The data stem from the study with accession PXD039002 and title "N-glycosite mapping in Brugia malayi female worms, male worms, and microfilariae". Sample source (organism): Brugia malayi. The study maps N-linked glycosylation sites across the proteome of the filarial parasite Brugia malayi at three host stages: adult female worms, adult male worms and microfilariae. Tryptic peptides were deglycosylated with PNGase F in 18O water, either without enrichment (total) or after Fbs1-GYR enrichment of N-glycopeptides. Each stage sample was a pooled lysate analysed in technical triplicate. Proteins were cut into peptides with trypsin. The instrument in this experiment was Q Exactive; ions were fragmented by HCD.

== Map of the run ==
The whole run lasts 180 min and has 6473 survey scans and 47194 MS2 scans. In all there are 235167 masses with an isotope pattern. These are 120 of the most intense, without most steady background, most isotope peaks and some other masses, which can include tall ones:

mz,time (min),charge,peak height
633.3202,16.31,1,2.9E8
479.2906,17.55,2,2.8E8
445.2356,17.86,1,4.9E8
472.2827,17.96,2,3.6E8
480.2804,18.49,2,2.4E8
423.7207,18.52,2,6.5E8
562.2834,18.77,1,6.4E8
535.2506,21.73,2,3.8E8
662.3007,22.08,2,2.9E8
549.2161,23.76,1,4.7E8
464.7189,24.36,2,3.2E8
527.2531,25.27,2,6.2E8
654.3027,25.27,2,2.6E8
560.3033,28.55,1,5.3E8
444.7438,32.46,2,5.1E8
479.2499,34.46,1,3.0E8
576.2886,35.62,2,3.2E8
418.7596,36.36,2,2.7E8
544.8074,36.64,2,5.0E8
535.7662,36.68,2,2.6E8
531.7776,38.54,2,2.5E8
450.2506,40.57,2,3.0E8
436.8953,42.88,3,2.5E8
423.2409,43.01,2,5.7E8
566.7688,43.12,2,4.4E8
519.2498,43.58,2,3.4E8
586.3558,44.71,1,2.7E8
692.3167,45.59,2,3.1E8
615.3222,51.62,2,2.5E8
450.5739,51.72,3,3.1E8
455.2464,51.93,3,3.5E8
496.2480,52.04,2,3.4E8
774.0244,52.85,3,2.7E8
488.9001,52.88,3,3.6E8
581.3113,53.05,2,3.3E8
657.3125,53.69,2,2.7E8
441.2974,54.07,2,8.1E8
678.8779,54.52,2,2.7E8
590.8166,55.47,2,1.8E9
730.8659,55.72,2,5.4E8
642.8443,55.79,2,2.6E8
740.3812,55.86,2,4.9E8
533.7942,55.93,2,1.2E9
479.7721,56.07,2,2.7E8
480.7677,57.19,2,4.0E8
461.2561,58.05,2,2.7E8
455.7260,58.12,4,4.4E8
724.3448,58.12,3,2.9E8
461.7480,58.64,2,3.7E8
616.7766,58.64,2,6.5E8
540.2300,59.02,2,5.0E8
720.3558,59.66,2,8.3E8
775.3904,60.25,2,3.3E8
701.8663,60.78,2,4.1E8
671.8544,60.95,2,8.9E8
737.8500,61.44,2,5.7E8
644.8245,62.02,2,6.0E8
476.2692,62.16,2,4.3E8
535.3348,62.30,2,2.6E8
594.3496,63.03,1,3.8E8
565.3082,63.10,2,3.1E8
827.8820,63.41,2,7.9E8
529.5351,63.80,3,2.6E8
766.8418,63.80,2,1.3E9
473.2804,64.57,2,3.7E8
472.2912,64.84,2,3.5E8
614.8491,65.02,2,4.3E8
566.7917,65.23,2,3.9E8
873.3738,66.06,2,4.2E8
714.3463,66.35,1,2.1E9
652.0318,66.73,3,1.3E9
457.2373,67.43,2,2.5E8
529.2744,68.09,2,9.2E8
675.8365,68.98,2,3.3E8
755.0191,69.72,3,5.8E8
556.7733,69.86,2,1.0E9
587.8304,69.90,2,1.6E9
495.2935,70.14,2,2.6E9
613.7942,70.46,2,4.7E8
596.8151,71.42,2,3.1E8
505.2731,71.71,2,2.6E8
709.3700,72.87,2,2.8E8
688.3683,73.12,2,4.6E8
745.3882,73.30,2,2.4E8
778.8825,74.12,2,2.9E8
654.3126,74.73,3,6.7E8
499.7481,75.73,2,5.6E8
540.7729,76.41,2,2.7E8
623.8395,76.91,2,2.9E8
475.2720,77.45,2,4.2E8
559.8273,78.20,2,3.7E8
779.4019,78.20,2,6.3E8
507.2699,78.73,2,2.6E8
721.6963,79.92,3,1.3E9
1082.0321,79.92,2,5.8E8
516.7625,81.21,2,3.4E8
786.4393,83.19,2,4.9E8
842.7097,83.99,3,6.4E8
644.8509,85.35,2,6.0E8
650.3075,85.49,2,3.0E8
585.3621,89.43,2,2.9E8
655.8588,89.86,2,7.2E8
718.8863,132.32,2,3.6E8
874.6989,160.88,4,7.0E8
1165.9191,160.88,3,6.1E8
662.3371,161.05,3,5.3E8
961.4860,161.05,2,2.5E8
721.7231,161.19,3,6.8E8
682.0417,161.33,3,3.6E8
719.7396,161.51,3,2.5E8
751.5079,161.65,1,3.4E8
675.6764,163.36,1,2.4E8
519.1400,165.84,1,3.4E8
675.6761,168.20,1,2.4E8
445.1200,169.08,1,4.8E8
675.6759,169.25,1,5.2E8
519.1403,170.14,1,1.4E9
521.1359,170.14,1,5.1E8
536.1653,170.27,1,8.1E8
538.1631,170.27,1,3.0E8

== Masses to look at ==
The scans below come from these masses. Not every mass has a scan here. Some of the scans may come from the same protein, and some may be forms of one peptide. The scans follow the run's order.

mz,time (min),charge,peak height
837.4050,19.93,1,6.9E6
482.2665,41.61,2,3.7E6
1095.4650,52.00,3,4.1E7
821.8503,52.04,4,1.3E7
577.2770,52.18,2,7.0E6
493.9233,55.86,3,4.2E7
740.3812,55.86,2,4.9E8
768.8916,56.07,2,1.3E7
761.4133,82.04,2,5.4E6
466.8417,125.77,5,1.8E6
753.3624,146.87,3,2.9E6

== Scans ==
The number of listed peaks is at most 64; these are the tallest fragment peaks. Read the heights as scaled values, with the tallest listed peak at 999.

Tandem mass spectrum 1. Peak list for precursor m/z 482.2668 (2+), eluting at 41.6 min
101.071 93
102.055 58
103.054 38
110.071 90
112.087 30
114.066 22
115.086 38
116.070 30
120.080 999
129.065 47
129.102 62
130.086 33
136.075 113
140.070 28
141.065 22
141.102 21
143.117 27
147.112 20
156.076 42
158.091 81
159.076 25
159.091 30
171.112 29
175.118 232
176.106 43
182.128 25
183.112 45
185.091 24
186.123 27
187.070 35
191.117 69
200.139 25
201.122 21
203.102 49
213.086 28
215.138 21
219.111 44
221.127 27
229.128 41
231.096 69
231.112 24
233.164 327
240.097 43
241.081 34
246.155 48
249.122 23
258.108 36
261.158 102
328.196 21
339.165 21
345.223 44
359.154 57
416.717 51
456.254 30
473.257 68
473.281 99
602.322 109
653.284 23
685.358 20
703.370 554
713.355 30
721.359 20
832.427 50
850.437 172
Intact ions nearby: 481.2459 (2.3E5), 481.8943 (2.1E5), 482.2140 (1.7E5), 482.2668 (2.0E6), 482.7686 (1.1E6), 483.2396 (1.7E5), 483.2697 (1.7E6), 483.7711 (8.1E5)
Putative peptide: IFTEQVAR 0.99
From: Bm9680 (Bma-erp-44.1, A0A0K0K040)
Peaks accounted for: imm. Q = 101.071; imm. E = 102.055; imm. R-NH3 = 112.087; imm. F = 120.080; int VA-CO = 143.117; y1-NH3 = 158.091; int VA = 171.112; y1 = 175.118; int TE-CO = 203.102; int TE-H2O = 213.086; int FT-CO = 221.127; y2-NH3 = 229.128; int TE = 231.096; int FT-H2O = 231.112; a2 = 233.164; int EQ-H2O = 240.097; y2 = 246.155; int FT = 249.122; int EQ = 258.108; b2 = 261.158; y3-NH3 = 328.196; y3 = 345.223; int TEQ = 359.154; y7-H2O++ = 416.717; y4-NH3 = 456.254; precursor-H2O++ = 473.257; y4 = 473.281; y5 = 602.322; y6-H2O = 685.358; y6 = 703.370; y7-H2O = 832.427; y7 = 850.437

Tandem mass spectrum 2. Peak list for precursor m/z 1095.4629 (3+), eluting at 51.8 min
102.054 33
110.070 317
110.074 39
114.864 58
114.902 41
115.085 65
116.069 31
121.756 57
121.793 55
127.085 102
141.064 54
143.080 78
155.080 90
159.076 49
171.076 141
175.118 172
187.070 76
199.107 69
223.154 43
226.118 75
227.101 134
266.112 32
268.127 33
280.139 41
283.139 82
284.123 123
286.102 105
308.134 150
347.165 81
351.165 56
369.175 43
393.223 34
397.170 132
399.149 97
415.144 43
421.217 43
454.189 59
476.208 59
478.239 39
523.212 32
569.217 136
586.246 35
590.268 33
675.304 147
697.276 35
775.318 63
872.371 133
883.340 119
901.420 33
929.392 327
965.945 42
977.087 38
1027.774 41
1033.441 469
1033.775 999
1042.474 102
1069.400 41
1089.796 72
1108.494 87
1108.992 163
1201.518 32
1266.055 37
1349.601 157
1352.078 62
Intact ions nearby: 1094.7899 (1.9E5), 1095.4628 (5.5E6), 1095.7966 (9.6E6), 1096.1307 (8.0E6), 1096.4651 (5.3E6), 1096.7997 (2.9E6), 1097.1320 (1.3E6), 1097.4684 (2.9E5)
Putative peptide: GEP(ox)GPEGDQGEP(ox)GDEGPQGLP(ox)GHIGPP(ox)GEEGDR 0.15; GEPGP(ox)EGDQGEP(ox)GDEGPQGLP(ox)GHIGPP(ox)GEEGDR 0.15
From: Bm10491 (Bm10491, A0A0J9YC92), if the peptide is right
Peaks accounted for (first sequence): imm. E = 102.054; imm. H = 110.070; a2 = 159.076; y1 = 175.118; b2 = 187.070; int GPE-H2O = 266.112; int P(ox)GP = 268.127; int GPQ = 283.139; int GPE = 284.123; int P(ox)GD = 286.102; int P(ox)GH = 308.134; y3 = 347.165; int EP(ox)GP = 397.170; int PEGD = 399.149; int EP(ox)GD = 415.144; int LP(ox)GH = 421.217; b5 = 454.189; y4 = 476.208; int P(ox)GHIG = 478.239; int P(ox)GPEGD = 569.217; y11++ = 590.268; y13++ = 675.304; y7 = 775.318; y8 = 872.371; b9 = 883.340; y18++ = 901.420; y9 = 929.392; y19++ = 965.945; y31+++ = 1033.441; y31+++ isotope = 1033.775; y10 = 1042.474; b11 = 1069.400; y22++ = 1108.494; y22++ isotope = 1108.992; y24++ = 1201.518; y13 = 1349.601

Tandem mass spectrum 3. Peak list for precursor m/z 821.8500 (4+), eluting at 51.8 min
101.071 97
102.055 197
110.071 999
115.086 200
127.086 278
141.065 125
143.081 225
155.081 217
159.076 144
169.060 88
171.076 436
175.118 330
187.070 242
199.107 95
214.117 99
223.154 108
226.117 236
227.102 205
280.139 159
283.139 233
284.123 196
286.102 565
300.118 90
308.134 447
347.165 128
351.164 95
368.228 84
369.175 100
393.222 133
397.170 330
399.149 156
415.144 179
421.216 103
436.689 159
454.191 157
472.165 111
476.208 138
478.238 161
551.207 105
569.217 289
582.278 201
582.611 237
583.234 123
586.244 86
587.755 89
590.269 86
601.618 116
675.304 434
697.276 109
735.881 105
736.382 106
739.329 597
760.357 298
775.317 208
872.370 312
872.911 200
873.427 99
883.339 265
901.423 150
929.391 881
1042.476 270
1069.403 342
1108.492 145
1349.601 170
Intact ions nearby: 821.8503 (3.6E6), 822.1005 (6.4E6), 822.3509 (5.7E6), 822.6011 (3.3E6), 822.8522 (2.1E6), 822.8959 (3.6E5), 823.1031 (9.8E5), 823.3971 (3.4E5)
Putative peptide: GEP(ox)GPEGDQGEP(ox)GDEGPQGLP(ox)GHIGPP(ox)GEEGDR 0.70
From: Bm10491 (Bm10491, A0A0J9YC92), if the peptide is right
Peaks accounted for: imm. Q = 101.071; imm. E = 102.055; imm. H = 110.071; int GP-CO = 127.086; int P(ox)G-CO = 143.081; int GP = 155.081; a2 = 159.076; b2-H2O = 169.060; int P(ox)G = 171.076; y1 = 175.118; b2 = 187.070; int PE-CO = 199.107; int PQ = 226.117; int PE = 227.102; int GPQ = 283.139; int GPE = 284.123; int P(ox)GD = 286.102; b3 = 300.118; int P(ox)GH = 308.134; y3 = 347.165; int EP(ox)GP = 397.170; int PEGD = 399.149; int EP(ox)GD = 415.144; int LP(ox)GH = 421.216; y8++ = 436.689; b5 = 454.191; int P(ox)GDEG = 472.165; y4 = 476.208; int P(ox)GHIG = 478.238; int P(ox)GPEGD = 569.217; y17+++ = 582.278; y17+++ isotope = 582.611; b6 = 583.234; y11++ = 590.269; y13++ = 675.304; y22+++ = 739.329; y15++ = 760.357; y7 = 775.317; y8 = 872.370; y17++ = 872.911; b9 = 883.339; y18++ = 901.423; y9 = 929.391; y10 = 1042.476; b11 = 1069.403; y22++ = 1108.492; y13 = 1349.601

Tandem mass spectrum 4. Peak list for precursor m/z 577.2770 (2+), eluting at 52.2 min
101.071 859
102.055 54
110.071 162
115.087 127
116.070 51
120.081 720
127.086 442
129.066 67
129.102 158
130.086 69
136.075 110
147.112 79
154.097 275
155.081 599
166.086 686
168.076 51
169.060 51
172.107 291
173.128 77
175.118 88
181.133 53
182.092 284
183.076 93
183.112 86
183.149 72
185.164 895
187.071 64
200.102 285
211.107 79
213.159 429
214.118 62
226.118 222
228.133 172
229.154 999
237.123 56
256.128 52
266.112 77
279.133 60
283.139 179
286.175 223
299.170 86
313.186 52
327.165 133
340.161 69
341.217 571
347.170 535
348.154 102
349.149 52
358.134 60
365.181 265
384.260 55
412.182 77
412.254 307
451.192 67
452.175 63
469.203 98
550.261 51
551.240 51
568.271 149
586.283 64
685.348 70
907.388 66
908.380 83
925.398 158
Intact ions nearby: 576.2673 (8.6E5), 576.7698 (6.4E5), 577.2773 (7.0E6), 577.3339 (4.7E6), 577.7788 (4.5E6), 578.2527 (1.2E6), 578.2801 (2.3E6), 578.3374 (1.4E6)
Putative peptide: GPQGEVGDQGPL 0.99
From: Bm10491 (Bm10491, A0A0J9YC92)
Peaks accounted for: imm. Q = 101.071; imm. E = 102.055; a2 = 127.086; b2 = 155.081; y2 = 229.154; b3-NH3 = 266.112; b3 = 283.139; y3 = 286.175; b4 = 340.161; int GDQG = 358.134; int PQGE = 412.182; b5-H2O = 451.192; b5-NH3 = 452.175; b5 = 469.203; b6-H2O = 550.261; b6-NH3 = 551.240; b6 = 568.271; y6 = 586.283; y7 = 685.348; b10-H2O = 907.388; b10-NH3 = 908.380; b10 = 925.398

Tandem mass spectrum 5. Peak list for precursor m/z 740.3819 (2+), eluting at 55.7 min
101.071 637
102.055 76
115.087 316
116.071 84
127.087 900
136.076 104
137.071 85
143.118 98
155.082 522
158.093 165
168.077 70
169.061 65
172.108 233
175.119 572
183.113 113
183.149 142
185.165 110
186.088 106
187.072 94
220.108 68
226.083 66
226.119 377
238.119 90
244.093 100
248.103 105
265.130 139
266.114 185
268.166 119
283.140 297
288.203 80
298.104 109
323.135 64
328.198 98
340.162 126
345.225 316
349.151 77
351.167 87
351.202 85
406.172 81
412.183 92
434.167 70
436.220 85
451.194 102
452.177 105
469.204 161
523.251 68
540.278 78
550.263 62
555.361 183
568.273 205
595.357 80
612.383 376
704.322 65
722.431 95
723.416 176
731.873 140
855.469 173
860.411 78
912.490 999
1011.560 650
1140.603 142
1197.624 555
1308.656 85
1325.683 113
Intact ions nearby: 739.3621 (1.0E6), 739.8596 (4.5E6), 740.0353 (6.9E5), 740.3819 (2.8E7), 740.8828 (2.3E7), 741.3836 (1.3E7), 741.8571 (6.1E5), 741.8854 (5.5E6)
Compared with scan 4, this peptide measures about 326.21 Da heavier. Shared peaks include that scan's b2, b3, b4, b5 and b6. Moved by the same mass: that scan's y2 to 555.361 (y5 here), y3 to 612.383 (y6 here), y6 to 912.490 (y9 here), y7 to 1011.560 (y10 here).
Putative peptide: GPQGEVGDQGPLGLR 0.99
From: Bm10491 (Bm10491, A0A0J9YC92)
Peaks accounted for: imm. Q = 101.071; imm. E = 102.055; a2 = 127.087; b2-H2O = 137.071; b2 = 155.082; y1-NH3 = 158.093; int GE-H2O = 169.061; y1 = 175.119; int QG = 186.088; int GE = 187.072; int PQ = 226.119; int DQ = 244.093; b3-H2O = 265.130; b3-NH3 = 266.114; int GPL = 268.166; b3 = 283.140; y2 = 288.203; b4-NH3 = 323.135; y3-NH3 = 328.198; b4 = 340.162; y3 = 345.225; int PQGE = 412.183; b5-H2O = 451.194; b5-NH3 = 452.177; b5 = 469.204; a6 = 540.278; b6-H2O = 550.263; y5 = 555.361; b6 = 568.273; y6-NH3 = 595.357; y6 = 612.383; y7-NH3 = 723.416; precursor-NH3++ = 731.873; y8 = 855.469; y9 = 912.490; y10 = 1011.560; y11 = 1140.603; y12 = 1197.624; y13-NH3 = 1308.656; y13 = 1325.683

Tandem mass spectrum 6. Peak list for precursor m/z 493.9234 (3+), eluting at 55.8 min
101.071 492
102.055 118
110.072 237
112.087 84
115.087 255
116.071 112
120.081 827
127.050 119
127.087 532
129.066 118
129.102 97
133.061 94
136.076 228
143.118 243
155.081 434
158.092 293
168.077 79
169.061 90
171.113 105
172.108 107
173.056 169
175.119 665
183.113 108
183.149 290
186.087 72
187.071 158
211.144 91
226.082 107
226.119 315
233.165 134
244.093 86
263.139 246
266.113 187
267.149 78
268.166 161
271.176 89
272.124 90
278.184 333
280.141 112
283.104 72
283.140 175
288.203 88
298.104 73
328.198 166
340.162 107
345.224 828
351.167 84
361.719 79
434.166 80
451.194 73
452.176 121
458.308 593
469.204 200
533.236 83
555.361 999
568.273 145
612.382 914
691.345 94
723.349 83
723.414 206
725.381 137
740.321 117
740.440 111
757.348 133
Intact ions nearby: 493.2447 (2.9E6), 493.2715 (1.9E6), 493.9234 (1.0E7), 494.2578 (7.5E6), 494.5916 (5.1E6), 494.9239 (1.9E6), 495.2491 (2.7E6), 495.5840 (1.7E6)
The same neutral mass as scan 5, in a different charge state and at about the same time. Recurring here: scan 5's b4, b5, b6, y1, y2, y3, y5 and y6.
Putative peptide: GPQGEVGDQGPLGLR 0.99
From: Bm10491 (Bm10491, A0A0J9YC92)
Peaks accounted for: imm. Q = 101.071; imm. E = 102.055; imm. R-NH3 = 112.087; a2 = 127.087; int LG-CO = 143.118; b2 = 155.081; y1-NH3 = 158.092; int GE-H2O = 169.061; int LG = 171.113; int GD = 173.056; y1 = 175.119; int PL-CO = 183.149; int QG = 186.087; int GE = 187.071; int PL = 211.144; int PQ = 226.119; int DQ = 244.093; b3-NH3 = 266.113; int GPL = 268.166; y2-NH3 = 271.176; int VGD = 272.124; y5++ = 278.184; b3 = 283.140; y2 = 288.203; y3-NH3 = 328.198; b4 = 340.162; y3 = 345.224; b5-H2O = 451.194; b5-NH3 = 452.176; y4 = 458.308; b5 = 469.204; y5 = 555.361; b6 = 568.273; y6 = 612.382; y7-NH3 = 723.414; b8 = 740.321; y7 = 740.440

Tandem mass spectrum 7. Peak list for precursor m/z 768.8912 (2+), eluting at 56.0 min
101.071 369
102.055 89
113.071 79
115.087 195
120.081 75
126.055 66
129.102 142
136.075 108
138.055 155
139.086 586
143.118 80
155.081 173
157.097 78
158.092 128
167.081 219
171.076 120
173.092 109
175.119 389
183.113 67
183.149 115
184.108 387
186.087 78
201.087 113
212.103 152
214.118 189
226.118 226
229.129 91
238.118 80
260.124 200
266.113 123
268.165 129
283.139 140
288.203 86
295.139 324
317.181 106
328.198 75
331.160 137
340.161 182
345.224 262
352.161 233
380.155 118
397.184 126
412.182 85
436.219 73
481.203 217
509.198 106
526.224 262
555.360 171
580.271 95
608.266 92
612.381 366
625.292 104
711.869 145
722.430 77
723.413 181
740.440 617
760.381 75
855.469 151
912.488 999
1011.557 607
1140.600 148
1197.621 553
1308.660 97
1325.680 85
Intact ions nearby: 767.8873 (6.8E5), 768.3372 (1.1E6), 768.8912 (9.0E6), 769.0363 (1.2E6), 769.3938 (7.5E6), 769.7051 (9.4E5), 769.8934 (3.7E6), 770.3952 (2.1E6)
Against scan 5, the neutral mass is about 57.02 Da heavier. Recurring here: scan 5's y5, y6, y8, y9, y10, y11, y12 and y13. Shifted by that mass: scan 5's b2 to 212.103, b3 to 340.161, b4 to 397.184, b5 to 526.224, b6 to 625.292.
Putative peptide: (cam)-GPQGEVGDQGPLGLR 0.75
From: Bm10491 (Bm10491, A0A0J9YC92), if the peptide is right
Peaks accounted for: imm. Q = 101.071; imm. E = 102.055; int VG-CO = 129.102; int GP = 155.081; int VG = 157.097; y1-NH3 = 158.092; y1 = 175.119; a2 = 184.108; int QG = 186.087; b2 = 212.103; int PQ = 226.118; int GPL = 268.165; int PQG = 283.139; y2 = 288.203; y3-NH3 = 328.198; b3 = 340.161; y3 = 345.224; b4-NH3 = 380.155; b4 = 397.184; int PQGE = 412.182; b5-NH3 = 509.198; b5 = 526.224; y5 = 555.360; b6-NH3 = 608.266; y6 = 612.381; b6 = 625.292; y14++ = 711.869; y7-NH3 = 723.413; y7 = 740.440; precursor-NH3++ = 760.381; y8 = 855.469; y9 = 912.488; y10 = 1011.557; y11 = 1140.600; y12 = 1197.621; y13-NH3 = 1308.660; y13 = 1325.680

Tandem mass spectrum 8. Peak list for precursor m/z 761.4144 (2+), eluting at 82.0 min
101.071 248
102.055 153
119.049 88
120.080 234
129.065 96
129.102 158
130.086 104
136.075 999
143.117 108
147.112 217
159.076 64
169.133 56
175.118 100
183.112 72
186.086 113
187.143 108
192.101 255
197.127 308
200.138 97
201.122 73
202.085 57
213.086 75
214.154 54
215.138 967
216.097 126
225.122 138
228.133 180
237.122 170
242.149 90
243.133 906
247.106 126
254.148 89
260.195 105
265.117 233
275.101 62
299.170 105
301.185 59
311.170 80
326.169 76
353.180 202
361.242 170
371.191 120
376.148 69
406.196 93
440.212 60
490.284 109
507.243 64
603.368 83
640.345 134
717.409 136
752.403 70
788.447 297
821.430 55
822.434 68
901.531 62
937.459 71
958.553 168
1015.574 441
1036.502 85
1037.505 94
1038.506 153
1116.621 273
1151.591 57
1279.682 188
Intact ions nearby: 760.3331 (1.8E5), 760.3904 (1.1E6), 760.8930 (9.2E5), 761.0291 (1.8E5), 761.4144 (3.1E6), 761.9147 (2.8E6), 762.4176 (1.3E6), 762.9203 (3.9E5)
Putative peptide: IEYTGGLANLETLK 0.99
From: Bm9680 (Bma-erp-44.1, A0A0K0K040)
Peaks accounted for: imm. E = 102.055; y1-H2O = 129.102; y1-NH3 = 130.086; imm. Y = 136.075; y1 = 147.112; int TG = 159.076; int AN = 186.086; int NL-CO = 200.138; a2 = 215.138; int TGG = 216.097; b2-H2O = 225.122; int NL = 228.133; int YT-CO = 237.122; int GLA = 242.149; b2 = 243.133; int YT-H2O = 247.106; y2 = 260.195; int YT = 265.117; int LAN = 299.170; y3 = 361.242; b3 = 406.196; y4 = 490.284; b4 = 507.243; y5 = 603.368; y12++ = 640.345; y6 = 717.409; precursor-H2O++ = 752.403; y7 = 788.447; y8 = 901.531; y9 = 958.553; y10 = 1015.574; y11 = 1116.621; y12 = 1279.682

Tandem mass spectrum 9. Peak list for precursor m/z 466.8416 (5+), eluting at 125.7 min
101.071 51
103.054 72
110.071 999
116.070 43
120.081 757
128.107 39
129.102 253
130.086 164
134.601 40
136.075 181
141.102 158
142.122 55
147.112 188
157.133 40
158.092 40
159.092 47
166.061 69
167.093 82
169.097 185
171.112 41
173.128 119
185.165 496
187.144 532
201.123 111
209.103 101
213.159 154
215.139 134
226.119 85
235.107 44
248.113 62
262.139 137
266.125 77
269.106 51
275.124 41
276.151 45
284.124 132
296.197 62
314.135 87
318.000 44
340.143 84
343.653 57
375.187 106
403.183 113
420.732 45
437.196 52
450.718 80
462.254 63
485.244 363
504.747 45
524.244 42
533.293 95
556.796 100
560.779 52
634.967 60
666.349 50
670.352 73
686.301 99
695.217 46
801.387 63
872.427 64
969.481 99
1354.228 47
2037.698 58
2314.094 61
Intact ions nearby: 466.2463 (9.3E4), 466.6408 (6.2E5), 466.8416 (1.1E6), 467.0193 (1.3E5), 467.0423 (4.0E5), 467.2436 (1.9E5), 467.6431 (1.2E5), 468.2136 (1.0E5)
Putative peptide: no peptide assigned

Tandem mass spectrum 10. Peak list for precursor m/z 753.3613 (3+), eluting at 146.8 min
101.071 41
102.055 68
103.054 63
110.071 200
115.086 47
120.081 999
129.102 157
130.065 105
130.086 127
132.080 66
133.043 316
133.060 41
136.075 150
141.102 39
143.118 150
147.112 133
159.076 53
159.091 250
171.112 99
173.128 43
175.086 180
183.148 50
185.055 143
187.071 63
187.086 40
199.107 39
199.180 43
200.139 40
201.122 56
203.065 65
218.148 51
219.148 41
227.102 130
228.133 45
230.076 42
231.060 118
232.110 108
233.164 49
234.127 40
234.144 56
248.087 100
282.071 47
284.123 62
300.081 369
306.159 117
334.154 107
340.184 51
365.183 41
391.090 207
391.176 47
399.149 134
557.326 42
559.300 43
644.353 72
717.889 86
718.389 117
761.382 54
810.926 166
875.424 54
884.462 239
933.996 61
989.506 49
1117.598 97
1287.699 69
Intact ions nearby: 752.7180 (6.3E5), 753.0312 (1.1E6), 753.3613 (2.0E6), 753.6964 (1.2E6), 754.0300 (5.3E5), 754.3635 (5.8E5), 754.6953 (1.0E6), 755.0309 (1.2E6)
Putative peptide: DDC(cam)VFWFGIGEAFRPELAK picked at isotope +1 0.99
From: Bm9680 (Bma-erp-44.1, A0A0K0K040)
Peaks accounted for: imm. E = 102.055; imm. F = 120.081; y1-H2O = 129.102; y1-NH3 = 130.086; imm. C(cam) = 133.043; int GI-CO = 143.118; y1 = 147.112; int GE-CO = 159.076; imm. W = 159.091; int GI = 171.112; int GE = 187.071; int PE-CO = 199.107; y2-H2O = 200.139; y2-NH3 = 201.122; a2 = 203.065; y2 = 218.148; int PE = 227.102; int GIG = 228.133; b2 = 231.060; int FW-CO = 306.159; int FW = 334.154; int PEL = 340.184; b3 = 391.090; int WFG = 391.176; y5 = 557.326; y10++ = 559.300; y12++ = 644.353; y13++ = 717.889; y13++ isotope = 718.389; y14++ = 810.926; y15++ = 884.462; y16++ = 933.996; y10 = 1117.598; y12 = 1287.699

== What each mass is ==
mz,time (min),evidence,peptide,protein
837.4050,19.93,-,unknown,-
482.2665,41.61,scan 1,IFTEQVAR,Bma-erp-44.1
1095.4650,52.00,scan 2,GEP(ox)GPEGDQGEP(ox)GDEGPQGLP(ox)GHIGPP(ox)GEEGDR (only a guess),"Bm10491 (A0A0J9YC92), if the peptide is right"
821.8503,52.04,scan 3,GEP(ox)GPEGDQGEP(ox)GDEGPQGLP(ox)GHIGPP(ox)GEEGDR (uncertain),"Bm10491 (A0A0J9YC92), if the peptide is right"
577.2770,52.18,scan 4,GPQGEVGDQGPL,Bm10491 (A0A0J9YC92)
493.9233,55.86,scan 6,GPQGEVGDQGPLGLR,Bm10491 (A0A0J9YC92)
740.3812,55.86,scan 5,GPQGEVGDQGPLGLR,Bm10491 (A0A0J9YC92)
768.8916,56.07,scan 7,(cam)-GPQGEVGDQGPLGLR (uncertain),"Bm10491 (A0A0J9YC92), if the peptide is right"
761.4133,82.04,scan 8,IEYTGGLANLETLK,Bma-erp-44.1
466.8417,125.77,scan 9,unknown,-
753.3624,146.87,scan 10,DDC(cam)VFWFGIGEAFRPELAK picked at isotope +1,Bma-erp-44.1

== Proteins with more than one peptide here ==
- Scans 1, 8 and 10: 3 peptides of Bm9680 (Bma-erp-44.1, A0A0K0K040). These scans cover residues 222-240, 255-268 and 312-319 of its 449 residues.
- Scans 4, 5 and 6: 2 peptides of Bm10491 (Bm10491, A0A0J9YC92). These scans cover residues 81-95 of its 101 residues. Scans 2, 3 and 7 may belong here too.